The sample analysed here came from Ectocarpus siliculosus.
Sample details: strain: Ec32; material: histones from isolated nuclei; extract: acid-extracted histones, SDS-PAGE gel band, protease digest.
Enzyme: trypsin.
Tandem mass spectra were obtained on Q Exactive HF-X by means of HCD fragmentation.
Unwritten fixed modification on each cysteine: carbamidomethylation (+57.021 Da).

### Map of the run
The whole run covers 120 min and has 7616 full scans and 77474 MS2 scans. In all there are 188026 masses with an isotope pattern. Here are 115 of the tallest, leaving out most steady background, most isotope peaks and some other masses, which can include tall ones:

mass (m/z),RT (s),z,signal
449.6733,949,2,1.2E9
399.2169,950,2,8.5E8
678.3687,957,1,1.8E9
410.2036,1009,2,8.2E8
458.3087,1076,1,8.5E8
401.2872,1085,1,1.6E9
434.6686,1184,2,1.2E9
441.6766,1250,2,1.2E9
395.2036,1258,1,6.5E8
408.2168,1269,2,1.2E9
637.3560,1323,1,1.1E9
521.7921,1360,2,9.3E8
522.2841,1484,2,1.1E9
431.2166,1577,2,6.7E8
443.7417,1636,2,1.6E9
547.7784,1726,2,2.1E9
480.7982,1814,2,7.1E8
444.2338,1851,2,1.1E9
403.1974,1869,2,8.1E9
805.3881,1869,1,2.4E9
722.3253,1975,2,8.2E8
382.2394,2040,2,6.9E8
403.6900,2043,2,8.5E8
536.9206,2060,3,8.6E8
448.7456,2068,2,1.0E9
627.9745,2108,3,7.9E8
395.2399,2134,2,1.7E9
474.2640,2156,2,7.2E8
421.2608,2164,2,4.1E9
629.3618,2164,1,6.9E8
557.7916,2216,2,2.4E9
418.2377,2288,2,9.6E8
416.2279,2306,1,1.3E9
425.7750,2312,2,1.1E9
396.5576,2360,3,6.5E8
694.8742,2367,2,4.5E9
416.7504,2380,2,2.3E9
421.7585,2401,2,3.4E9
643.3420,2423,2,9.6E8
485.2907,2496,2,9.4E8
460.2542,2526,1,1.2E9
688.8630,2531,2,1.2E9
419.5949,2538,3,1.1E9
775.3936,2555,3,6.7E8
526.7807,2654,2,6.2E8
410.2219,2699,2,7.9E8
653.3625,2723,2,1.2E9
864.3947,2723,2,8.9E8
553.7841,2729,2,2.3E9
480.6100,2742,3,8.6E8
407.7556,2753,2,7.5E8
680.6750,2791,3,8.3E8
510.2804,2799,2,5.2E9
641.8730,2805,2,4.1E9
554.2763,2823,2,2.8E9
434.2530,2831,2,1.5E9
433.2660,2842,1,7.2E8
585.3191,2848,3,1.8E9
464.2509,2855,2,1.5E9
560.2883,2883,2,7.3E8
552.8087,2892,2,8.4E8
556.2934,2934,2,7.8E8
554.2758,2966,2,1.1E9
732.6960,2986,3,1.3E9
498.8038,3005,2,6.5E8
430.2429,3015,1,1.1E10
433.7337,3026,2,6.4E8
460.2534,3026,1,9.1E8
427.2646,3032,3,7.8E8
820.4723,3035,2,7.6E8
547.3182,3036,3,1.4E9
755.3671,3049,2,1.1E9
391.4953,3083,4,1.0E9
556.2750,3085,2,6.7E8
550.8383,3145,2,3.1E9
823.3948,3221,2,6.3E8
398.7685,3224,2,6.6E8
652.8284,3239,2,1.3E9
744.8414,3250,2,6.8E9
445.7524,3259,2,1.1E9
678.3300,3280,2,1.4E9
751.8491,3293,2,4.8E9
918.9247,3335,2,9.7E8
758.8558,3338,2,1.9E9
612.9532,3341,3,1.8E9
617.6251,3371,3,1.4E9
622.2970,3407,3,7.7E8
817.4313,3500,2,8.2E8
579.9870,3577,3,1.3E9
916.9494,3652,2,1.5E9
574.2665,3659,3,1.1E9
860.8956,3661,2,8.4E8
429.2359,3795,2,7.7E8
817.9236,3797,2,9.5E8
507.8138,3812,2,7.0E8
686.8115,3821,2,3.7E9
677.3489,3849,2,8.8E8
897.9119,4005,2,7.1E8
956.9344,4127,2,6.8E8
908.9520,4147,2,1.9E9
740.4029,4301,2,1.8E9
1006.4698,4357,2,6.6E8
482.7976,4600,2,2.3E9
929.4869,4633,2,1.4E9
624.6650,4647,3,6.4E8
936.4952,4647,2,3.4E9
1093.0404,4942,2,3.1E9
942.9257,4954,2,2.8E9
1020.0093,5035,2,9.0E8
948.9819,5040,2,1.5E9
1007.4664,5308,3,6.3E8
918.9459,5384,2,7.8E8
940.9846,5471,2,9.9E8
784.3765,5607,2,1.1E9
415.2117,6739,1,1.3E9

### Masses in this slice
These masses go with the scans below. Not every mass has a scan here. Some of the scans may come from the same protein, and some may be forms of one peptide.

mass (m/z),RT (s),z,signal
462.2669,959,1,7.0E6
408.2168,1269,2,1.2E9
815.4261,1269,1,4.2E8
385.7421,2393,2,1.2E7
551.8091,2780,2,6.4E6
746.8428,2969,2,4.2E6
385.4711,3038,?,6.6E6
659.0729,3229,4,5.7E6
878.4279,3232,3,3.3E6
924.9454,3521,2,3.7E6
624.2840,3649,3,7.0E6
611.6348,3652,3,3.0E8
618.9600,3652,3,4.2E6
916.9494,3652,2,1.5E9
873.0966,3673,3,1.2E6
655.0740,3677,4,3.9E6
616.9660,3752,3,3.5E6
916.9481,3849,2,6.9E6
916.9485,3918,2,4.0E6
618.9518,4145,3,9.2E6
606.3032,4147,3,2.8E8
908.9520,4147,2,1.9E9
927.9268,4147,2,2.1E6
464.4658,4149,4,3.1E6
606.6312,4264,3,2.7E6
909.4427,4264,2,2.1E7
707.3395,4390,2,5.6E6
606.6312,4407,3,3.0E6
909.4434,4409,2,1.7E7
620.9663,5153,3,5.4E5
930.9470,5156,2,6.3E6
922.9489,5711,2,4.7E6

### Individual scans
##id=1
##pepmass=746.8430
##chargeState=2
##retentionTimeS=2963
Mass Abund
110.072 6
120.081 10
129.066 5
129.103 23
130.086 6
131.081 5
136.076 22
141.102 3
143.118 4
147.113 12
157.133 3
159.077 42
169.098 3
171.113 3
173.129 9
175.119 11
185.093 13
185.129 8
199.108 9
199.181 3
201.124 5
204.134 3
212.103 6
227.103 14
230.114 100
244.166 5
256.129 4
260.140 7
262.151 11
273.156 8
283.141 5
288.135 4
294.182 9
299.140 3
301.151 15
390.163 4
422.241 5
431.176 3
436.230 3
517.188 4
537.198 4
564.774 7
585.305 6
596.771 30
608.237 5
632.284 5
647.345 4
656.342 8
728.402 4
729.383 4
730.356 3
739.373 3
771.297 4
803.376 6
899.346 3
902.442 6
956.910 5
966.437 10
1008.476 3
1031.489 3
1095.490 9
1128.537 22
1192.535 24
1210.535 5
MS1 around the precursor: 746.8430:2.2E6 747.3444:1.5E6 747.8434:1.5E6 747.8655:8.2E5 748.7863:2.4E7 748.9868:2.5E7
Marked peaks:
147.113: y1 +K
294.182: y2 +F
422.241: y3 +Q
585.305: y4 +Y
656.342: y5 +A
803.376: y6 +M(ox)
966.437: y7 +Y
1095.490: y8 +E
1192.535: y9 +P
596.771: y9++
159.077: b2 +TG
230.114: b3 +A
301.151: b4 +A
129.103: y1-H2O
130.086: y1-NH3
739.373: y6-CH4SO
902.442: y7-CH4SO
1031.489: y8-CH4SO
1128.537: y9-CH4SO
564.774: y9-CH4SO++
212.103: b3-H2O
283.141: b4-H2O
131.081: a2
273.156: a4
129.066: GA internal
141.102: AP-CO internal
169.098: AP internal
199.108: PE-CO internal
227.103: PE internal
390.163: PEY internal
537.198: PEYM(ox) internal
608.237: PEYM(ox)A internal
771.297: PEYM(ox)AY internal
120.081: Imm-F
136.076: Imm-Y
Best match: TGAAPEYM(ox)AYQFK
Match probability: 0.99

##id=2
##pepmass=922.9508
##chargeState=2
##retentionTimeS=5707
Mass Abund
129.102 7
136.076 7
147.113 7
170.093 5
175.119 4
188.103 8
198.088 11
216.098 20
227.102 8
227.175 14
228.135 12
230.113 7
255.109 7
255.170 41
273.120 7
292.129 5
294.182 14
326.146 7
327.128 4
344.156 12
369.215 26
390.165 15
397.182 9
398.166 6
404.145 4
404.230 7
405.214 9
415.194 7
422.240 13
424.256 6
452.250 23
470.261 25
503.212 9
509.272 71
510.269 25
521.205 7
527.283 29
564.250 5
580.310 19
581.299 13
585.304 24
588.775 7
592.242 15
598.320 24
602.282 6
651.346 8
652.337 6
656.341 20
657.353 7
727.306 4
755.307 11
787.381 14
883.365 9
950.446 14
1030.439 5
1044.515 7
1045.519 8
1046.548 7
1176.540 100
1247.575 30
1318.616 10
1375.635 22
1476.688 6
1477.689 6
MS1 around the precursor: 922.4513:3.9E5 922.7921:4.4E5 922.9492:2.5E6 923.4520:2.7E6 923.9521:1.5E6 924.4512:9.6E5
Relative to scan 1, the neutral mass is about 352.22 Da heavier. Recurring here: that scan's y1, y2, y3, y4 and y5.
Marked peaks:
147.113: y1 +K
294.182: y2 +F
422.240: y3 +Q
585.304: y4 +Y
656.341: y5 +A
787.381: y6 +M
950.446: y7 +Y
1176.540: y9 +PE
588.775: y9++
1247.575: y10 +A
1318.616: y11 +A
1375.635: y12 +G
1476.688: y13 +T
255.170: b2 +(fo)-LI
369.215: b3 +N
470.261: b4 +T
527.283: b5 +G
598.320: b6 +A
129.102: y1-H2O
404.230: y3-H2O
405.214: y3-NH3
452.250: b4-H2O
509.272: b5-H2O
580.310: b6-H2O
581.299: b6-NH3
651.346: b7-H2O
652.337: b7-NH3
227.175: a2
188.103: NT-CO internal
198.088: NT-H2O internal
216.098: NT internal
227.102: PE internal
228.135: IN internal
230.113: TGA internal
255.109: NTG-H2O internal
273.120: NTG internal
292.129: YQ internal
344.156: NTGA internal
390.165: PEY internal
521.205: PEYM internal
592.242: PEYMA internal
755.307: PEYMAY internal
136.076: Imm-Y
1477.689: y13 13C
Best match: (fo)-LINTGAAPEYMAYQFK
Match probability: 0.65

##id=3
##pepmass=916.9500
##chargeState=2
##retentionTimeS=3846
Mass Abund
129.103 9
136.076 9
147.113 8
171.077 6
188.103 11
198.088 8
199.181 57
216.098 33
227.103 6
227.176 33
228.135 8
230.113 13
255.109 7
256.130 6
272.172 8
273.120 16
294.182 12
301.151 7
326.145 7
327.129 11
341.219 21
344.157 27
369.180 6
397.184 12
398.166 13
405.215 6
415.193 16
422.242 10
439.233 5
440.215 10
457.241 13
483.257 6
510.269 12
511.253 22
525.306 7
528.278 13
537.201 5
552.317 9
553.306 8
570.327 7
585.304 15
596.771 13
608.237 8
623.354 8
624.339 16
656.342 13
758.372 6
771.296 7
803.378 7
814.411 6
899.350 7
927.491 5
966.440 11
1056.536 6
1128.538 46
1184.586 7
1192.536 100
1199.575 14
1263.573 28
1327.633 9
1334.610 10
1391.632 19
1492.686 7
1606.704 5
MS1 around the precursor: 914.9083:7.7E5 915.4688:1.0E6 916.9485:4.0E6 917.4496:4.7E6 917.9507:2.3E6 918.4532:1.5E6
Compared with scan 1, the neutral mass is about 340.21 Da heavier. Recurring here: that scan's y2, y3, y4, y5, y6, y7, y9 and y9++. Moved by the same mass: scan 1's b3 to 570.327 (b6 here).
Marked peaks:
147.113: y1 +K
294.182: y2 +F
422.242: y3 +Q
585.304: y4 +Y
656.342: y5 +A
803.378: y6 +M(ox)
966.440: y7 +Y
1192.536: y9 +PE
596.771: y9++
1263.573: y10 +A
1334.610: y11 +A
1391.632: y12 +G
1492.686: y13 +T
227.176: b2 +LI
341.219: b3 +N
570.327: b6 +TGA
129.103: y1-H2O
405.215: y3-NH3
1128.538: y9-CH4SO
1199.575: y10-CH4SO
1327.633: y12-CH4SO
552.317: b6-H2O
623.354: b7-H2O
624.339: b7-NH3
199.181: a2
188.103: NT-CO internal
198.088: NT-H2O internal
216.098: NT internal
227.103: PE internal
228.135: IN internal
230.113: TGA internal
255.109: NTG-H2O internal
273.120: NTG internal
301.151: TGAA internal
344.157: NTGA internal
369.180: AAPE internal
537.201: PEYM(ox) internal
608.237: PEYM(ox)A internal
136.076: Imm-Y
Best match: LINTGAAPEYM(ox)AYQFK
Match probability: 0.99

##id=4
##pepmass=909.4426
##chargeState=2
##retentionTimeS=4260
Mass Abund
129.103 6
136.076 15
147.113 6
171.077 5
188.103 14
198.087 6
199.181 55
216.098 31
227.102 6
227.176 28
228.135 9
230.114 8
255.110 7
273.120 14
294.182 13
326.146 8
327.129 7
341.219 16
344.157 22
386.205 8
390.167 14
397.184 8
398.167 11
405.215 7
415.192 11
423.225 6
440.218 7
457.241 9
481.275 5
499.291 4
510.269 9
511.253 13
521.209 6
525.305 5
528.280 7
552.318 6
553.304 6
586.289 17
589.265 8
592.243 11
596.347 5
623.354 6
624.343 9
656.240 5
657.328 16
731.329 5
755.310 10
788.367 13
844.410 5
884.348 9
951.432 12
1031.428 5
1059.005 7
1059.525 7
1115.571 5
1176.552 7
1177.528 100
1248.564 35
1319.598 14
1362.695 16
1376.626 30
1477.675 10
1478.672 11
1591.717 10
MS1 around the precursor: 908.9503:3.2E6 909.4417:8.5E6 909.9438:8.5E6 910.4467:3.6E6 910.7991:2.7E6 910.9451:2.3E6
Relative to scan 3, this peptide measures about 15.01 Da lighter. Shared peaks include scan 3's b2, b3, y1 and y2. Shifted by that mass, divided by the ion's charge: that scan's y6 to 788.367, y7 to 951.432, y9 to 1177.528, y9++ to 589.265, y10 to 1248.564.
Marked peaks:
147.113: y1 +K
294.182: y2 +F
423.225: y3 +Q(deam)
586.289: y4 +Y
657.328: y5 +A
788.367: y6 +M
951.432: y7 +Y
1177.528: y9 +PE
589.265: y9++
1248.564: y10 +A
1319.598: y11 +A
1376.626: y12 +G
1477.675: y13 +T
1591.717: y14 +N
227.176: b2 +LI
341.219: b3 +N
499.291: b5 +TG
129.103: y1-H2O
405.215: y3-H2O
481.275: b5-H2O
552.318: b6-H2O
553.304: b6-NH3
623.354: b7-H2O
624.343: b7-NH3
199.181: a2
188.103: NT-CO internal
198.087: NT-H2O internal
216.098: NT internal
227.102: PE internal
228.135: IN internal
230.114: TGA internal
255.110: NTG-H2O internal
273.120: NTG internal
344.157: NTGA internal
386.205: INTG internal
390.167: PEY internal
521.209: PEYM internal
592.243: PEYMA internal
755.310: PEYMAY internal
136.076: Imm-Y
1478.672: y13 13C
Best match: LINTGAAPEYMAYQ(deam)FK
Match probability: 0.99

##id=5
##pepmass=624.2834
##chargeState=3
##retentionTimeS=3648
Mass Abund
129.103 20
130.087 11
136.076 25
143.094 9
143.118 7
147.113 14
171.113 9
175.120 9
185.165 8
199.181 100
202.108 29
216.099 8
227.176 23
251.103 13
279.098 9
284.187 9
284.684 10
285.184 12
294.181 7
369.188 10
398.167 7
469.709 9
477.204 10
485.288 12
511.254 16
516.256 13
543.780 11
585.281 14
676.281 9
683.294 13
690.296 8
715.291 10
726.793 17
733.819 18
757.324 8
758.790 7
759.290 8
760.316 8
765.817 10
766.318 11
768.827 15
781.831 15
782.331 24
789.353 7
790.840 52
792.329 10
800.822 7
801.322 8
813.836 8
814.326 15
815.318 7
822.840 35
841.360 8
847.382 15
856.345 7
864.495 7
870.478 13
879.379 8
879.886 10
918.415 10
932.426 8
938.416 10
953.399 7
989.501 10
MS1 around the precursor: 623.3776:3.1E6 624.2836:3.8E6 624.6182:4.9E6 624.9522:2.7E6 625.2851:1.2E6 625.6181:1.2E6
Marked peaks:
147.113: y1 +K
294.181: y2 +F
715.291: y12++
765.817: y13++ +T
822.840: y14++ +N
879.379: y15++ +I
227.176: b2 +LI
129.103: y1-H2O
130.087: y1-NH3
683.294: y12-CH4SO++
733.819: y13-CH4SO++
790.840: y14-CH4SO++
813.836: y14-H2O++
814.326: y14-NH3++
847.382: y15-CH4SO++
199.181: a2
136.076: Imm-Y
766.318: y13++ 13C
879.886: y15++ 13C
Best match: LINTGAAPEYM(ox)AYQFK + a calcium ion in place of two protons (+37.947 Da) (site open)
Match probability: 0.40

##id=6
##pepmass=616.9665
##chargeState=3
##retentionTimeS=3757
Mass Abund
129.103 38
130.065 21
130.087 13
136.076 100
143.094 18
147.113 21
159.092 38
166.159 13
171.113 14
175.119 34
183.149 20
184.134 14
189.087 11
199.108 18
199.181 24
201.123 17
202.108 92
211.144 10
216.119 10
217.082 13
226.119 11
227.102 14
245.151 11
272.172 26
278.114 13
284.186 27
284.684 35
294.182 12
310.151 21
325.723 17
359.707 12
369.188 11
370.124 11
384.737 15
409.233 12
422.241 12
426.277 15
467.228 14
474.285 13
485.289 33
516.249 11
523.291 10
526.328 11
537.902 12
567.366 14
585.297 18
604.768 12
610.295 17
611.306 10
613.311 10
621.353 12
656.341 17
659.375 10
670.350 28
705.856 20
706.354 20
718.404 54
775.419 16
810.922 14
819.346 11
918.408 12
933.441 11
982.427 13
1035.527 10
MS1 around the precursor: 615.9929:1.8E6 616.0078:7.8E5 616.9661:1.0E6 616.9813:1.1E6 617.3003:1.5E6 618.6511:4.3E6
Marked peaks:
147.113: y1 +K
294.182: y2 +F
422.241: y3 +Q
585.297: y4 +Y
656.341: y5 +A
982.427: y7 +YM(diox)
604.768: y9++ +PE
129.103: y1-H2O
130.087: y1-NH3
199.181: a2
136.076: Imm-Y
Best match: LINTGAAPEYM(diox)AYQFK
Match probability: 0.40

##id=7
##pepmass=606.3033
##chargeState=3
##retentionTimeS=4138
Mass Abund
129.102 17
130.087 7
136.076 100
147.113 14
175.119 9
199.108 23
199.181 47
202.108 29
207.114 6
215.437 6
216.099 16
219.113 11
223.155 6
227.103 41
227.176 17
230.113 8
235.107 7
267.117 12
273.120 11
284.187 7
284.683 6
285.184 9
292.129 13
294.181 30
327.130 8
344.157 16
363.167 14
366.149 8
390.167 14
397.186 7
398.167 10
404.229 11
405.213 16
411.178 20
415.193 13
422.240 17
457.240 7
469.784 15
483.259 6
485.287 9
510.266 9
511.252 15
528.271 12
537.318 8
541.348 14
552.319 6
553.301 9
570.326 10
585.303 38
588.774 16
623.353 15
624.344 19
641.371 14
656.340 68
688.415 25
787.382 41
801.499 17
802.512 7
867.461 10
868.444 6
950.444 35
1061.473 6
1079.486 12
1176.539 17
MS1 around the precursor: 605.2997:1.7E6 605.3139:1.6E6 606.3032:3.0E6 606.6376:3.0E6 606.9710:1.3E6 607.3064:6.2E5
Relative to scan 4, this peptide measures about 0.98 Da lighter. Recurring here: that scan's b2, y1 and y2. Shifted by that mass: scan 4's y3 to 422.240, y4 to 585.303, y5 to 656.340, y6 to 787.382, y7 to 950.444.
Marked peaks:
147.113: y1 +K
294.181: y2 +F
422.240: y3 +Q
585.303: y4 +Y
656.340: y5 +A
787.382: y6 +M
950.444: y7 +Y
1079.486: y8 +E
1176.539: y9 +P
588.774: y9++
227.176: b2 +LI
570.326: b6
867.461: b9 +APE
129.102: y1-H2O
130.087: y1-NH3
404.229: y3-H2O
405.213: y3-NH3
1061.473: y8-H2O
552.319: b6-H2O
553.301: b6-NH3
623.353: b7-H2O
199.181: a2
199.108: PE-CO internal
207.114: AY-CO internal
216.099: NT internal
227.103: PE internal
230.113: TGA internal
235.107: AY internal
273.120: NTG internal
292.129: YQ internal
344.157: NTGA internal
363.167: AYQ internal
366.149: YMA internal
390.167: PEY internal
136.076: Imm-Y
Best match: LINTGAAPEYMAYQFK
Match probability: 0.99

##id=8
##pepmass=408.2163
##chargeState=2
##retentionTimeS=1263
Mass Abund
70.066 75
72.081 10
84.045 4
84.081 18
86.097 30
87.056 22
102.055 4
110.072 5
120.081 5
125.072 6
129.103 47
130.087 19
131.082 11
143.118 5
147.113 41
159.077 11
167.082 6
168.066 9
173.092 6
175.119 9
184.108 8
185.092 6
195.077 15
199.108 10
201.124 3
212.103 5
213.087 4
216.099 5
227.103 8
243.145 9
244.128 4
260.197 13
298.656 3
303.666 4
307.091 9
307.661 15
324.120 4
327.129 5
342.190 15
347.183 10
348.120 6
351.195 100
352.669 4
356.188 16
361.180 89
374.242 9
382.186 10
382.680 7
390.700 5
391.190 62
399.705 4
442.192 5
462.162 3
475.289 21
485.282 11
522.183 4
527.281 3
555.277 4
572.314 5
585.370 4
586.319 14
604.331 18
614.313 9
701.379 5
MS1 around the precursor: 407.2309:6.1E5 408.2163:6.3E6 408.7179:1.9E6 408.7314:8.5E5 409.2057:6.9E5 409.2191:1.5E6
Marked peaks:
147.113: y1 +K
260.197: y2 +L
374.242: y3 +N
475.289: y4 +T
604.331: y5 +E
701.379: y6 +P
351.195: y6++
212.103: b2 +NP
442.192: b4 +ET
129.103: y1-H2O
130.087: y1-NH3
586.319: y5-H2O
342.190: y6-H2O++
195.077: b2-NH3
324.120: b3-NH3
87.056: a1
184.108: a2
399.705: p-NH3++
199.108: PE-CO internal
216.099: TN internal
227.103: PE internal
555.277: PETNL internal
70.066: Imm-P
84.045: Imm-E-H2O
84.081: Imm-K-NH3
86.097: Imm-L/I
102.055: Imm-E
Best match: NPETNLK
Match probability: 0.99

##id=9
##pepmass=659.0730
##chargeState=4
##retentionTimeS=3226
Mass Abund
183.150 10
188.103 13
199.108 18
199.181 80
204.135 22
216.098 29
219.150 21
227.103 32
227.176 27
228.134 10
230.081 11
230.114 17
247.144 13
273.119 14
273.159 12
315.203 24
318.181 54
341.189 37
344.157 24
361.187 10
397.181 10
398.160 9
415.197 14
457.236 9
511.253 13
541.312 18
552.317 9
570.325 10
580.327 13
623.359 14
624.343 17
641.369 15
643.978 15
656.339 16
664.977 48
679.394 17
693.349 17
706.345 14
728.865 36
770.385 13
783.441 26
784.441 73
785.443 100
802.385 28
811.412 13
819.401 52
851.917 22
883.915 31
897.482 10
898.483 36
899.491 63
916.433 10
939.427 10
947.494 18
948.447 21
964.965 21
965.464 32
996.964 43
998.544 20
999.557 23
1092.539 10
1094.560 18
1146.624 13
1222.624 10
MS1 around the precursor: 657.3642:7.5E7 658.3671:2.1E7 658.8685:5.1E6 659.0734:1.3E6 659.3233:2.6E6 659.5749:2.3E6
Compared with scan 3, this peptide measures about 800.38 Da heavier. The peaks in common include that scan's b2 and b6. Moved by the same mass, divided by the ion's charge: that scan's y1 to 947.494 (y8 here), y2 to 1094.560 (y9 here), y3 to 1222.624 (y10 here), y9++ to 996.964 (y16++ here).
Marked peaks:
204.135: y2 +GK
341.189: y3 +H
541.312: y5 +TV
656.339: y6 +D
819.401: y7 +Y
947.494: y8 +K
1094.560: y9 +F
1222.624: y10 +Q
693.349: y11++ +Y
728.865: y12++ +A
802.385: y13++ +M(ox)
883.915: y14++ +Y
948.447: y15++ +E
996.964: y16++ +P
664.977: y16+++
227.176: b2 +LI
570.325: b6
641.369: b7 +A
770.385: y13-CH4SO++
851.917: y14-CH4SO++
916.433: y15-CH4SO++
939.427: y15-H2O++
964.965: y16-CH4SO++
552.317: b6-H2O
623.359: b7-H2O
624.343: b7-NH3
199.181: a2
230.114: TGA internal
273.119: NTG internal
344.157: NTGA internal
965.464: y16-CH4SO++ 13C
Best match: LINTGAAPEYM(ox)AYQFKYDTVHGK
Match probability: 0.99

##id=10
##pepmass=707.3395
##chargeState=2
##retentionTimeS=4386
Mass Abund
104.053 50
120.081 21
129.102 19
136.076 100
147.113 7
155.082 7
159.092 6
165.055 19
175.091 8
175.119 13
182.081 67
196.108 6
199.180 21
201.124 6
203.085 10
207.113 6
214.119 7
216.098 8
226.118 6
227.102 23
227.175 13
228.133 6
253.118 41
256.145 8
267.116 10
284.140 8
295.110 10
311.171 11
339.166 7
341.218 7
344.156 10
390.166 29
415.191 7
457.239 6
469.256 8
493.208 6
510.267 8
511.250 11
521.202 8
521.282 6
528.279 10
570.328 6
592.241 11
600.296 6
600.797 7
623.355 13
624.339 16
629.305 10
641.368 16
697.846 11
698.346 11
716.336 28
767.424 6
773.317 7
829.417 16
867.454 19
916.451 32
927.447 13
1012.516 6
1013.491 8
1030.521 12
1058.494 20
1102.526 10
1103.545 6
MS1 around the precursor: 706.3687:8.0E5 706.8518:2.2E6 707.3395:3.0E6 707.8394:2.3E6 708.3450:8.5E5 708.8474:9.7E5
Compared with scan 7, the neutral mass is about 403.22 Da lighter. The peaks in common include that scan's b2, b6 and b9. Moved by the same mass: that scan's y4 to 182.081 (y1 here), y5 to 253.118 (y2 here), y9 to 773.317 (y6 here).
Marked peaks:
182.081: y1 +Y
253.118: y2 +A
773.317: y6
227.175: b2 +LI
341.218: b3 +N
570.328: b6 +TGA
867.454: b9 +APE
1030.521: b10 +Y
623.355: b7-H2O
624.339: b7-NH3
1012.516: b10-H2O
1013.491: b10-NH3
199.180: a2
175.091: MA-CO internal
203.085: MA internal
216.098: NT internal
227.102: PE internal
228.133: IN internal
267.116: YM-CO internal
295.110: YM internal
344.156: NTGA internal
390.166: PEY internal
592.241: PEYMA internal
104.053: Imm-M
136.076: Imm-Y
Best match: LINTGAAPEYMAY
Match probability: 0.99

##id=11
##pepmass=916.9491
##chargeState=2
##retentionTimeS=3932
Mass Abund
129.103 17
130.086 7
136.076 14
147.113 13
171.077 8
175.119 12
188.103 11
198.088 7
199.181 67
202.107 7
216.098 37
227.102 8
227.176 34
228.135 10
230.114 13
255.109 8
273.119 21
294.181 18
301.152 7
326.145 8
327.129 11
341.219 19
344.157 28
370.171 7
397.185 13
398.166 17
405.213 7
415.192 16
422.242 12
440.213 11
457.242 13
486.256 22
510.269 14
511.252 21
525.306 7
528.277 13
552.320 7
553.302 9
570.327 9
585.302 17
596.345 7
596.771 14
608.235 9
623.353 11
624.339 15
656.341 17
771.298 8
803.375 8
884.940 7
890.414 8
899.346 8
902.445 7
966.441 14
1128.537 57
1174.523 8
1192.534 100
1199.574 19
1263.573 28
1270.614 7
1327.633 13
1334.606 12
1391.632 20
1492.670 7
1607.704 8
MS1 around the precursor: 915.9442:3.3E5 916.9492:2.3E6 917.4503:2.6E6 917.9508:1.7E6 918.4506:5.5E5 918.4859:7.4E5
Same precursor as scan 3. Shared peaks include scan 3's y6, y7, y9, y9++, y10, y11, y12 and y13.
Marked peaks:
147.113: y1 +K
294.181: y2 +F
422.242: y3 +Q
585.302: y4 +Y
656.341: y5 +A
803.375: y6 +M(ox)
966.441: y7 +Y
1192.534: y9 +PE
596.771: y9++
1263.573: y10 +A
1334.606: y11 +A
1391.632: y12 +G
1492.670: y13 +T
227.176: b2 +LI
341.219: b3 +N
570.327: b6 +TGA
129.103: y1-H2O
130.086: y1-NH3
405.213: y3-NH3
902.445: y7-CH4SO
1128.537: y9-CH4SO
1174.523: y9-H2O
1199.574: y10-CH4SO
1270.614: y11-CH4SO
1327.633: y12-CH4SO
552.320: b6-H2O
553.302: b6-NH3
623.353: b7-H2O
624.339: b7-NH3
199.181: a2
188.103: NT-CO internal
198.088: NT-H2O internal
216.098: NT internal
227.102: PE internal
228.135: IN internal
230.114: TGA internal
255.109: NTG-H2O internal
273.119: NTG internal
301.152: TGAA internal
344.157: NTGA internal
608.235: PEYM(ox)A internal
771.298: PEYM(ox)AY internal
136.076: Imm-Y
Best match: LINTGAAPEYM(ox)AYQFK
Match probability: 0.99

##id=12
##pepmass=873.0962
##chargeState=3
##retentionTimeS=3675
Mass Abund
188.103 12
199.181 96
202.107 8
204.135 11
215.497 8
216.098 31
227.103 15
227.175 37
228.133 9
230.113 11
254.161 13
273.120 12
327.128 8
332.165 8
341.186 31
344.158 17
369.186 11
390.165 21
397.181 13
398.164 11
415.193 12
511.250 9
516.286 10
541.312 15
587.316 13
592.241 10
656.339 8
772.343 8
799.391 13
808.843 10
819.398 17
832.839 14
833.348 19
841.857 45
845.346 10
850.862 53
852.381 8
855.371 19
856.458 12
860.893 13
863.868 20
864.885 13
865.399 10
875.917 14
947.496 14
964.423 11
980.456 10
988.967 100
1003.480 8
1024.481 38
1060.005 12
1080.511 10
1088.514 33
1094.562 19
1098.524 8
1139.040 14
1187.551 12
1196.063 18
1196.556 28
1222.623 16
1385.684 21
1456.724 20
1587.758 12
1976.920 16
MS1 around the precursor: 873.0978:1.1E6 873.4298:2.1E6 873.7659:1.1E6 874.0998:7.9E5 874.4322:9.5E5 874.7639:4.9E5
Against scan 9, this peptide measures about 16.00 Da lighter. Shared peaks include scan 9's b2, y2, y5, y6, y7, y8, y9 and y10. Moved by the same mass, divided by the ion's charge: scan 9's y14++ to 875.917, y16++ to 988.967.
Marked peaks:
204.135: y2 +GK
541.312: y5 +TVH
656.339: y6 +D
819.398: y7 +Y
947.496: y8 +K
1094.562: y9 +F
1222.623: y10 +Q
1385.684: y11 +Y
1456.724: y12 +A
1587.758: y13 +M
875.917: y14++ +Y
1976.920: y16 +PE
988.967: y16++
1024.481: y17++ +A
1060.005: y18++ +A
1088.514: y19++ +G
1196.063: y21++ +NT
227.175: b2 +LI
1139.040: b20++
980.456: y16-NH3++
1187.551: y21-NH3++
1080.511: b19-H2O++
199.181: a2
188.103: NT-CO internal
216.098: NT internal
227.103: PE internal
228.133: IN internal
230.113: TGA internal
273.120: NTG internal
344.158: NTGA internal
390.165: PEY internal
592.241: PEYMA internal
1196.556: y21++ 13C
Best match: LINTGAAPEYMAYQFKYDTVHGK
Match probability: 0.99

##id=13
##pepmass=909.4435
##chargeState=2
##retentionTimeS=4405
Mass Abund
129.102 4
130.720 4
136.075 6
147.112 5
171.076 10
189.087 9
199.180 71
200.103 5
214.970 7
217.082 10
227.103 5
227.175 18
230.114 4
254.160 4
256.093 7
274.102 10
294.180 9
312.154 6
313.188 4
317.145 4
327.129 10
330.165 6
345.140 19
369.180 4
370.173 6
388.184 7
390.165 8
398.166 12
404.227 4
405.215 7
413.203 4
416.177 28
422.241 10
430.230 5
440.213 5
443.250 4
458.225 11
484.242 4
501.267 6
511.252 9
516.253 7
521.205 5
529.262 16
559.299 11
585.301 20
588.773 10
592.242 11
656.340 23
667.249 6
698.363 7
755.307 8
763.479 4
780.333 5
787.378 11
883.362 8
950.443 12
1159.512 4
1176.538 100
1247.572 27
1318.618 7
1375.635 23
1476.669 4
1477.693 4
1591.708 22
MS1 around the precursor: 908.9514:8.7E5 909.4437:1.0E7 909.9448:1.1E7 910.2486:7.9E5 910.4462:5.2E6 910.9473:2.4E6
Same precursor as scan 4, but 2 min later. A modification may sit on another residue here, which would move the fragments between the two sites. Shared peaks include that scan's b2, y1, y2 and y14.
Marked peaks:
147.112: y1 +K
294.180: y2 +F
422.241: y3 +Q
585.301: y4 +Y
656.340: y5 +A
787.378: y6 +M
950.443: y7 +Y
1176.538: y9 +PE
588.773: y9++
1247.572: y10 +A
1318.618: y11 +A
1375.635: y12 +G
1476.669: y13 +T
1591.708: y14 +N(deam)
227.175: b2 +LI
443.250: b4 +N(deam)T
129.102: y1-H2O
404.227: y3-H2O
405.215: y3-NH3
1159.512: y9-NH3
199.180: a2
189.087: N(deam)T-CO internal
200.103: GAA internal
217.082: N(deam)T internal
227.103: PE internal
230.114: TGA internal
256.093: N(deam)TG-H2O internal
274.102: N(deam)TG internal
312.154: IN(deam)T-H2O internal
330.165: IN(deam)T internal
345.140: N(deam)TGA internal
390.165: PEY internal
521.205: PEYM internal
592.242: PEYMA internal
755.307: PEYMAY internal
136.075: Imm-Y
Best match: LIN(deam)TGAAPEYMAYQFK
Match probability: 0.99

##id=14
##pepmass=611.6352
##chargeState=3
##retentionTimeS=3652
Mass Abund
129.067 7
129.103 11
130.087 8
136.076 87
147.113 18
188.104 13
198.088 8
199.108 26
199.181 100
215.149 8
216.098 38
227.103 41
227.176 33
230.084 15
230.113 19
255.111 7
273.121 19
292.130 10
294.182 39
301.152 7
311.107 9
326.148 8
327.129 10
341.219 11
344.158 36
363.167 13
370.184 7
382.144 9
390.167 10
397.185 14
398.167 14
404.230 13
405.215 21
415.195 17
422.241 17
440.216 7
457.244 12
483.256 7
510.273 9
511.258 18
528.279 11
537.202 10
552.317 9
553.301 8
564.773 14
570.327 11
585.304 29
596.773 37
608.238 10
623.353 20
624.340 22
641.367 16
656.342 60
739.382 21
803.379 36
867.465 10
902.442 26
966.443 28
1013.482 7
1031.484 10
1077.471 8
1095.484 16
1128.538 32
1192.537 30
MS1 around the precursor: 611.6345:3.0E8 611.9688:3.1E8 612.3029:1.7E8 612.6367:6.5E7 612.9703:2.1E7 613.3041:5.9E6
The same neutral mass as scan 11, in a different charge state, but 5 min earlier. Shared peaks include that scan's y2, y3, y4, y5, y6, y7, y9 and y9++.
Marked peaks:
147.113: y1 +K
294.182: y2 +F
422.241: y3 +Q
585.304: y4 +Y
656.342: y5 +A
803.379: y6 +M(ox)
966.443: y7 +Y
1095.484: y8 +E
1192.537: y9 +P
596.773: y9++
227.176: b2 +LI
341.219: b3 +N
570.327: b6 +TGA
641.367: b7 +A
867.465: b9 +PE
129.103: y1-H2O
130.087: y1-NH3
404.230: y3-H2O
405.215: y3-NH3
739.382: y6-CH4SO
902.442: y7-CH4SO
1031.484: y8-CH4SO
1077.471: y8-H2O
1128.538: y9-CH4SO
564.773: y9-CH4SO++
552.317: b6-H2O
553.301: b6-NH3
623.353: b7-H2O
624.340: b7-NH3
199.181: a2
129.067: GA internal
188.104: NT-CO internal
198.088: NT-H2O internal
199.108: PE-CO internal
216.098: NT internal
227.103: PE internal
230.113: TGA internal
255.111: NTG-H2O internal
273.121: NTG internal
292.130: YQ internal
301.152: TGAA internal
311.107: YM(ox) internal
344.158: NTGA internal
363.167: AYQ internal
382.144: YM(ox)A internal
390.167: PEY internal
537.202: PEYM(ox) internal
608.238: PEYM(ox)A internal
136.076: Imm-Y
Best match: LINTGAAPEYM(ox)AYQFK
Match probability: 0.99

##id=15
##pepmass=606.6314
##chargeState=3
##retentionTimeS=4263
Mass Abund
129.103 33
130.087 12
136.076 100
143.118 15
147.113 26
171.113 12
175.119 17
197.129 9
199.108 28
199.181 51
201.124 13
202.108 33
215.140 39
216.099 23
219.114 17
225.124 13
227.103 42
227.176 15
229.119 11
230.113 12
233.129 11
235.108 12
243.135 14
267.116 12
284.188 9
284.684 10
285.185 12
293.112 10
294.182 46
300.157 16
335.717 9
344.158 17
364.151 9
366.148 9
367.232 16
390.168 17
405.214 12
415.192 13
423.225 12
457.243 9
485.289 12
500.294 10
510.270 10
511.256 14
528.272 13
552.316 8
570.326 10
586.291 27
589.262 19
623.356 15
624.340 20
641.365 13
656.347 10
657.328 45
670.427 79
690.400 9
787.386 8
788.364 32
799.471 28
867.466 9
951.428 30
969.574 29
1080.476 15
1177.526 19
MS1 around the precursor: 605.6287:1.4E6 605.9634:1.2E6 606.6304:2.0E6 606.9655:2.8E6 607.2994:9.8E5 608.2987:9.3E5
Same neutral mass as scan 13, in a different charge state, but 2 min earlier. A modification may sit on another residue here, which would move the fragments between the two sites. Recurring here: that scan's b2, y1 and y2.
Marked peaks:
147.113: y1 +K
294.182: y2 +F
423.225: y3 +Q(deam)
586.291: y4 +Y
657.328: y5 +A
788.364: y6 +M
951.428: y7 +Y
1080.476: y8 +E
1177.526: y9 +P
589.262: y9++
227.176: b2 +LI
570.326: b6
641.365: b7 +A
867.466: b9 +PE
129.103: y1-H2O
130.087: y1-NH3
405.214: y3-H2O
552.316: b6-H2O
623.356: b7-H2O
624.340: b7-NH3
199.181: a2
199.108: PE-CO internal
216.099: NT internal
227.103: PE internal
230.113: TGA internal
235.108: AY internal
293.112: EY internal
344.158: NTGA internal
364.151: AYQ(deam) internal
366.148: YMA internal
390.168: PEY internal
136.076: Imm-Y
Best match: LINTGAAPEYMAYQ(deam)FK
Match probability: 0.99

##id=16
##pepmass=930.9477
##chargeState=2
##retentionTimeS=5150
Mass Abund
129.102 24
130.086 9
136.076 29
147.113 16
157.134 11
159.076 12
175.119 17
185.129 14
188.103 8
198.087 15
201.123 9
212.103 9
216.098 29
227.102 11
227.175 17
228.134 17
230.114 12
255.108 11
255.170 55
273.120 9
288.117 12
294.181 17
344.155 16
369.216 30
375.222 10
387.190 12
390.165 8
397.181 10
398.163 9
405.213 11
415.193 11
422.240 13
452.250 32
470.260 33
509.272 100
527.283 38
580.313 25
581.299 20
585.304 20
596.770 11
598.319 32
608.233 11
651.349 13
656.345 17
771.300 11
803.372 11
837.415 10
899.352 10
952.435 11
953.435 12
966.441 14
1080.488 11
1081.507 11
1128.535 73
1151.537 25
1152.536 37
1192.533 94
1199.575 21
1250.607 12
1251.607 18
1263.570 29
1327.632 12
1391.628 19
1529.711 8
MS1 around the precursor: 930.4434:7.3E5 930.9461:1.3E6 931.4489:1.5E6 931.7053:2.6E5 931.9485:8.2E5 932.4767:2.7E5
Relative to scan 3, the neutral mass is about 28.00 Da heavier. Recurring here: that scan's y4, y5, y6, y7, y9, y9++, y10 and y12. Moved by the same mass: scan 3's b2 to 255.170, b3 to 369.216, b6 to 598.319.
Marked peaks:
147.113: y1 +K
294.181: y2 +F
422.240: y3 +Q
585.304: y4 +Y
656.345: y5 +A
803.372: y6 +M(ox)
966.441: y7 +Y
1192.533: y9 +PE
596.770: y9++
1263.570: y10 +A
1391.628: y12 +GA
255.170: b2 +(fo)-LI
369.216: b3 +N
470.260: b4 +T
527.283: b5 +G
598.319: b6 +A
129.102: y1-H2O
130.086: y1-NH3
405.213: y3-NH3
1128.535: y9-CH4SO
1199.575: y10-CH4SO
1327.632: y12-CH4SO
452.250: b4-H2O
509.272: b5-H2O
580.313: b6-H2O
651.349: b7-H2O
227.175: a2
159.076: TG internal
188.103: NT-CO internal
198.087: NT-H2O internal
212.103: TGA-H2O internal
216.098: NT internal
227.102: PE internal
228.134: IN internal
230.114: TGA internal
255.108: NTG-H2O internal
273.120: NTG internal
344.155: NTGA internal
390.165: PEY internal
771.300: PEYM(ox)AY internal
136.076: Imm-Y
Best match: (fo)-LINTGAAPEYM(ox)AYQFK
Match probability: 0.85

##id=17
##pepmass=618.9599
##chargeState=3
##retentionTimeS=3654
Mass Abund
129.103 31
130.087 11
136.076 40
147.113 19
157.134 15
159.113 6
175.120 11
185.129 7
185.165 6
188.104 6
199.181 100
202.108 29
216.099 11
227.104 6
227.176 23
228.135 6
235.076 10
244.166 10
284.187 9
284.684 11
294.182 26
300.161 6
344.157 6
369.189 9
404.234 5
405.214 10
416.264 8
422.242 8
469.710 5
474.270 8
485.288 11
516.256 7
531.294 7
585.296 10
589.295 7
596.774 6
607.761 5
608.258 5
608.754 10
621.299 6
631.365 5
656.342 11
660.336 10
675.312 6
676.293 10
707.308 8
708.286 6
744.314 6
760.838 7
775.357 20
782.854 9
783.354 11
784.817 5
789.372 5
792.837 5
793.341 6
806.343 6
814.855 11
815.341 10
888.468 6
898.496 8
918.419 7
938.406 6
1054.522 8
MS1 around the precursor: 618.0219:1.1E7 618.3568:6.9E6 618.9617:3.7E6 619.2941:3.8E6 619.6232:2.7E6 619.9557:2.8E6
Against scan 3, this peptide measures about 21.97 Da heavier. Recurring here: scan 3's b2, y1, y2, y3, y4 and y5. Shifted by that mass, divided by the ion's charge: that scan's y9++ to 607.761.
Marked peaks:
147.113: y1 +K
294.182: y2 +F
422.242: y3 +Q
585.296: y4 +Y
656.342: y5 +A
607.761: y9++
707.308: y12++ +GAA
814.855: y14++ +NT
227.176: b2 +LI
129.103: y1-H2O
130.087: y1-NH3
405.214: y3-NH3
675.312: y12-CH4SO++
782.854: y14-CH4SO++
806.343: y14-NH3++
199.181: a2
344.157: NTGA internal
136.076: Imm-Y
608.258: y9++ 13C
783.354: y14-CH4SO++ 13C
Best match: LINTGAAPEYM(ox)AYQFK, carrying a sodium ion in place of a proton (+21.982 Da) at an undetermined site
Match probability: 0.85

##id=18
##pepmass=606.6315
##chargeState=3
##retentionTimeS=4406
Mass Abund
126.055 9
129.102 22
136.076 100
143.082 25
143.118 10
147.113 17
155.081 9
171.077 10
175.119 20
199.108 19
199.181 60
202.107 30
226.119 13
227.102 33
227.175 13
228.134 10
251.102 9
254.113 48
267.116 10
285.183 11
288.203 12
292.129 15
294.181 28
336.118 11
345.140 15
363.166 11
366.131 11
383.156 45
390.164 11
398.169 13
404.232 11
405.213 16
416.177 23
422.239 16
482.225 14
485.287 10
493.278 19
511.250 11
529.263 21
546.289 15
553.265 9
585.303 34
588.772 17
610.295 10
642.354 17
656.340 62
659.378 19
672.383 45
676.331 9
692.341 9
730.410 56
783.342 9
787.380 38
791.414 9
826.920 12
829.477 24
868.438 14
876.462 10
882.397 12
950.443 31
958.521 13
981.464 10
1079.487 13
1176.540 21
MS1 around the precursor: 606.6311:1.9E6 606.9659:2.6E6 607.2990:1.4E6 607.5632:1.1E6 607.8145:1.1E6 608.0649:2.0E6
Same neutral mass as scan 13, at another charge and at about the same time. The peaks in common include scan 13's y2, y3, y4, y5, y6, y7, y9 and y9++.
Marked peaks:
147.113: y1 +K
294.181: y2 +F
422.239: y3 +Q
585.303: y4 +Y
656.340: y5 +A
787.380: y6 +M
950.443: y7 +Y
1079.487: y8 +E
1176.540: y9 +P
588.772: y9++
227.175: b2 +LI
868.438: b9
129.102: y1-H2O
404.232: y3-H2O
405.213: y3-NH3
199.181: a2
345.140: N(deam)TGA internal
363.166: AYQ internal
390.164: PEY internal
136.076: Imm-Y
Best match: LIN(deam)TGAAPEYMAYQFK
Match probability: 0.90

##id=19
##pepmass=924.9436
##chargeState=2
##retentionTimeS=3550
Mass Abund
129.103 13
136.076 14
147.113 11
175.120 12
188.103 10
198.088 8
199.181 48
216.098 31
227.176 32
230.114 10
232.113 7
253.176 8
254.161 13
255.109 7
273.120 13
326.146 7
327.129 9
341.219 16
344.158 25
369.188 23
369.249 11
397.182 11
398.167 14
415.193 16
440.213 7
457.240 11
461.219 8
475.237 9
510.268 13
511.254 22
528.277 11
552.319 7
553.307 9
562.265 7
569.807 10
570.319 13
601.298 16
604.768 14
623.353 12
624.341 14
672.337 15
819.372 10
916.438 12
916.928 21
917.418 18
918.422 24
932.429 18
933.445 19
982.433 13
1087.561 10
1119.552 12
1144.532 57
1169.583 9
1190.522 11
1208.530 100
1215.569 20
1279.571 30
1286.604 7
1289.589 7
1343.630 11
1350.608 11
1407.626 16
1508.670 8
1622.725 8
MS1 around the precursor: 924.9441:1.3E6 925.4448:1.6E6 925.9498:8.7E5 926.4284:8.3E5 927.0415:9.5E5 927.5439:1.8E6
Relative to scan 7, the neutral mass is about 31.98 Da heavier. The peaks in common include that scan's b2, b6 and y1. Moved by the same mass, divided by the ion's charge: scan 7's y6 to 819.372, y7 to 982.433, y9 to 1208.530, y9++ to 604.768.
Marked peaks:
147.113: y1 +K
819.372: y6
982.433: y7 +Y
1208.530: y9 +PE
604.768: y9++
1279.571: y10 +A
1350.608: y11 +A
1407.626: y12 +G
1508.670: y13 +T
1622.725: y14 +N
227.176: b2 +LI
341.219: b3 +N
570.319: b6 +TGA
129.103: y1-H2O
1190.522: y9-H2O
552.319: b6-H2O
623.353: b7-H2O
624.341: b7-NH3
199.181: a2
916.438: p-NH3++
188.103: NT-CO internal
198.088: NT-H2O internal
216.098: NT internal
230.114: TGA internal
255.109: NTG-H2O internal
273.120: NTG internal
344.158: NTGA internal
136.076: Imm-Y
Best match: LINTGAAPEYM(diox)AYQFK
Match probability: 0.85

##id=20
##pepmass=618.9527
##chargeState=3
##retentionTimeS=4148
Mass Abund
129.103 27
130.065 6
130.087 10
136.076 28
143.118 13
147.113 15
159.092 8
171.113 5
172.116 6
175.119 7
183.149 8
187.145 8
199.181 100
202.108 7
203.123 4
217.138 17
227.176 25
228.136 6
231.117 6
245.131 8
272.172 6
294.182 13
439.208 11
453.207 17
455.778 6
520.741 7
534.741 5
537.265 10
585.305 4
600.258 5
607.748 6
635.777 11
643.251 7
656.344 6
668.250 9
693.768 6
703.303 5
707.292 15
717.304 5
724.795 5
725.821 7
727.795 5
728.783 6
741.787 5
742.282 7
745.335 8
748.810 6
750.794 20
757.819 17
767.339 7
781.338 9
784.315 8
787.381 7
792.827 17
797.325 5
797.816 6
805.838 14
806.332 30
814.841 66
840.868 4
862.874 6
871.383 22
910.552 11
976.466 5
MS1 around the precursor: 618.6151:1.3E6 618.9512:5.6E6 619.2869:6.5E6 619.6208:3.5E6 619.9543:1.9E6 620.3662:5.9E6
Against scan 7, the neutral mass is about 37.95 Da heavier. The peaks in common include that scan's b2, y1, y2, y4, y5 and y6. Shifted by that mass, divided by the ion's charge: that scan's y9++ to 607.748.
Marked peaks:
147.113: y1 +K
294.182: y2 +F
585.305: y4 +YQ
656.344: y5 +A
787.381: y6 +M
607.748: y9++ +PE(ca)Y
707.292: y12++ +GAA
757.819: y13++ +T
814.841: y14++ +N
871.383: y15++ +I
227.176: b2 +LI
129.103: y1-H2O
130.087: y1-NH3
748.810: y13-H2O++
805.838: y14-H2O++
806.332: y14-NH3++
862.874: y15-NH3++
199.181: a2
228.136: IN internal
136.076: Imm-Y
Best match: LINTGAAPEYMAYQFK, carrying a calcium ion in place of two protons (+37.947 Da) at an undetermined site
Match probability: 0.90

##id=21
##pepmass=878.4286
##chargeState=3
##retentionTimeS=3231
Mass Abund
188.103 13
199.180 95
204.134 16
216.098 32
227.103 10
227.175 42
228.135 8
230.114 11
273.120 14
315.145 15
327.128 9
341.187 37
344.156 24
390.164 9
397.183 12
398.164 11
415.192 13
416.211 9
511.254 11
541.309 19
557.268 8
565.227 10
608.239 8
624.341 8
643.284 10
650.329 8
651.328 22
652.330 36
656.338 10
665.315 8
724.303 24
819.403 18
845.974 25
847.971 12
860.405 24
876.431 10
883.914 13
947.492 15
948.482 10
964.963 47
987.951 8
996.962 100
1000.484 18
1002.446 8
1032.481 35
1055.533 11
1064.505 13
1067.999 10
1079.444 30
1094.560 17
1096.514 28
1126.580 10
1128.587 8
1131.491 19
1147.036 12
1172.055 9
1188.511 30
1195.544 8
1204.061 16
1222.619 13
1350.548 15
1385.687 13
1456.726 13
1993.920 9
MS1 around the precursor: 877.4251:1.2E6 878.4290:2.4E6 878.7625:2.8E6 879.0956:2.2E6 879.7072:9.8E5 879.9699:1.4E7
The same neutral mass as scan 9, in a different charge state and at about the same time. Recurring here: scan 9's y5, y6, y7, y8, y9, y10, y14++ and y16++.
Marked peaks:
204.134: y2 +GK
341.187: y3 +H
541.309: y5 +TV
656.338: y6 +D
819.403: y7 +Y
947.492: y8 +K
1094.560: y9 +F
1222.619: y10 +Q
1385.687: y11 +Y
1456.726: y12 +A
883.914: y14++ +YM(ox)
996.962: y16++ +PE
1032.481: y17++ +A
1067.999: y18++ +A
1096.514: y19++ +G
1204.061: y21++ +NT
227.175: b2 +LI
1147.036: b20++
964.963: y16-CH4SO++
987.951: y16-H2O++
1000.484: y17-CH4SO++
1064.505: y19-CH4SO++
1172.055: y21-CH4SO++
1195.544: y21-NH3++
624.341: b7-NH3
199.180: a2
188.103: NT-CO internal
216.098: NT internal
227.103: PE internal
228.135: IN internal
230.114: TGA internal
273.120: NTG internal
344.156: NTGA internal
390.164: PEY internal
608.239: PEYM(ox)A internal
Best match: LINTGAAPEYM(ox)AYQFKYDTVHGK
Match probability: 0.99

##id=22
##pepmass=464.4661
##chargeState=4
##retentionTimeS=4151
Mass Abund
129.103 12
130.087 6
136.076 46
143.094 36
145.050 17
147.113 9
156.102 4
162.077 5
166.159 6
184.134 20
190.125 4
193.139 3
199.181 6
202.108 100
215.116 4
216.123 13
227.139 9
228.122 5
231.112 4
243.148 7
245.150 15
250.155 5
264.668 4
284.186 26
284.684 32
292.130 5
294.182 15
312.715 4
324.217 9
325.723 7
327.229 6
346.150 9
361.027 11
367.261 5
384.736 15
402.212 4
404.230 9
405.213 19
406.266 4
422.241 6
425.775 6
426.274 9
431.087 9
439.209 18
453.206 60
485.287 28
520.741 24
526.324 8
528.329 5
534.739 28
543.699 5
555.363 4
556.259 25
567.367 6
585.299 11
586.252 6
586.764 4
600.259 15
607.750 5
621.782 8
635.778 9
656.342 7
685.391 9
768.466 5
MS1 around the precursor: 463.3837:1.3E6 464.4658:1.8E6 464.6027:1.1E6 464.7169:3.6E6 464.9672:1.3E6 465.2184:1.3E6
Marked peaks:
147.113: y1 +K
294.182: y2 +F
422.241: y3 +Q
585.299: y4 +Y
656.342: y5 +A
607.750: y9++
129.103: y1-H2O
130.087: y1-NH3
404.230: y3-H2O
405.213: y3-NH3
199.181: a2
136.076: Imm-Y
Best match: LINTGAAPEYMAYQFK and a calcium ion in place of two protons (+37.947 Da), position not fixed by the fragments
Match probability: 0.40

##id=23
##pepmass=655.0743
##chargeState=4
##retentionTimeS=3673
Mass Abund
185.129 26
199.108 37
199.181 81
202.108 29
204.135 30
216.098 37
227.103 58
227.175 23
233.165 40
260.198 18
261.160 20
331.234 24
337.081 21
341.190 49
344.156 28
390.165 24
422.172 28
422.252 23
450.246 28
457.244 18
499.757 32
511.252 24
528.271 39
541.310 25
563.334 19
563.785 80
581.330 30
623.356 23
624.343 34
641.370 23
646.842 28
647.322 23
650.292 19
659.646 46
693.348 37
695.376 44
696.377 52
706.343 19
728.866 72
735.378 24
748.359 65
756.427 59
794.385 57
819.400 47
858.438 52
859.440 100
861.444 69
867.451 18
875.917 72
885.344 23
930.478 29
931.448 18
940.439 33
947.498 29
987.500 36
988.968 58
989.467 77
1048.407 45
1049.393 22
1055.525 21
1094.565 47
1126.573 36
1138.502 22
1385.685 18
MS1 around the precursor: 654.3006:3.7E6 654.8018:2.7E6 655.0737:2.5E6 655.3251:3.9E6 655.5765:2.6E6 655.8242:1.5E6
Same neutral mass as scan 12, in a different charge state and at about the same time. Recurring here: that scan's y2, y5, y7, y8, y9, y11, y14++ and y16++.
Marked peaks:
204.135: y2 +GK
341.190: y3 +H
541.310: y5 +TV
819.400: y7 +YD
947.498: y8 +K
1094.565: y9 +F
1385.685: y11 +YQ
693.348: y11++
728.866: y12++ +A
794.385: y13++ +M
875.917: y14++ +Y
940.439: y15++ +E
988.968: y16++ +P
659.646: y16+++
227.175: b2 +LI
867.451: b9
422.252: y4-H2O
930.478: y8-NH3
623.356: b7-H2O
199.181: a2
344.156: NTGA internal
390.165: PEY internal
989.467: y16++ 13C
Best match: LINTGAAPEYMAYQFKYDTVHGK
Match probability: 0.99

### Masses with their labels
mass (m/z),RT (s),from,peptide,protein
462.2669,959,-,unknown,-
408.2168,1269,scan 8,NPETNLK,GAP
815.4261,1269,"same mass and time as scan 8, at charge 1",NPETNLK,GAP
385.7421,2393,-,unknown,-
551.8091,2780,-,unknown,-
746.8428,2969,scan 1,TGAAPEYM(ox)AYQFK,GAP
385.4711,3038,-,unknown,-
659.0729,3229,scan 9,LINTGAAPEYM(ox)AYQFKYDTVHGK,GAP
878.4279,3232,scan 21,LINTGAAPEYM(ox)AYQFKYDTVHGK,GAP
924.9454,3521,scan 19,LINTGAAPEYM(diox)AYQFK,GAP
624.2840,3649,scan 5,LINTGAAPEYM(ox)AYQFK with a calcium ion in place of two protons (+37.947 Da) (unlocalised) (only a guess),"GAP, if the peptide is right"
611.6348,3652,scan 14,LINTGAAPEYM(ox)AYQFK,GAP
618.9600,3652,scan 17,LINTGAAPEYM(ox)AYQFK with a sodium ion in place of a proton (+21.982 Da) (unlocalised),GAP
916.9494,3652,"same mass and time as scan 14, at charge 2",LINTGAAPEYM(ox)AYQFK,GAP
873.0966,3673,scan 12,LINTGAAPEYMAYQFKYDTVHGK,GAP
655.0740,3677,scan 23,LINTGAAPEYMAYQFKYDTVHGK,GAP
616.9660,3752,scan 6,LINTGAAPEYM(diox)AYQFK (only a guess),"GAP, if the peptide is right"
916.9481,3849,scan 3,LINTGAAPEYM(ox)AYQFK,GAP
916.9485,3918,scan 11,LINTGAAPEYM(ox)AYQFK,GAP
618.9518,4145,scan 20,LINTGAAPEYMAYQFK + a calcium ion in place of two protons (+37.947 Da) (site open),GAP
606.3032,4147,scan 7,LINTGAAPEYMAYQFK,GAP
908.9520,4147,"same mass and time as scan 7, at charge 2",LINTGAAPEYMAYQFK,GAP
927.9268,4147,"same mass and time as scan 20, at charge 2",LINTGAAPEYMAYQFK + a calcium ion in place of two protons (+37.947 Da) (site open),GAP
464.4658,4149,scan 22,LINTGAAPEYMAYQFK with a calcium ion in place of two protons (+37.947 Da) (unlocalised) (only a guess),"GAP, if the peptide is right"
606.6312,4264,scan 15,LINTGAAPEYMAYQ(deam)FK,GAP
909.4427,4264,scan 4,LINTGAAPEYMAYQ(deam)FK,GAP
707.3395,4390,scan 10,LINTGAAPEYMAY,GAP
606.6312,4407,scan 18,LIN(deam)TGAAPEYMAYQFK,GAP
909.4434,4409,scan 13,LIN(deam)TGAAPEYMAYQFK,GAP
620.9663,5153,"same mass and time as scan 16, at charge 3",(fo)-LINTGAAPEYM(ox)AYQFK,GAP
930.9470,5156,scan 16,(fo)-LINTGAAPEYM(ox)AYQFK,GAP
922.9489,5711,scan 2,(fo)-LINTGAAPEYMAYQFK (uncertain),"GAP, if the peptide is right"

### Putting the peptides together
- Scans 1, 3, 4, 7, 8, 9, 10, 11, 12, 13, 14, 15, 16, 17, 18, 19, 20, 21 and 23: 5 peptides of Glyceraldehyde-3-phosphate dehydrogenase (GAP, D7FSU9). These scans cover residues 67-96 of its 385 residues. Scans 2, 5, 6 and 22 may belong here too.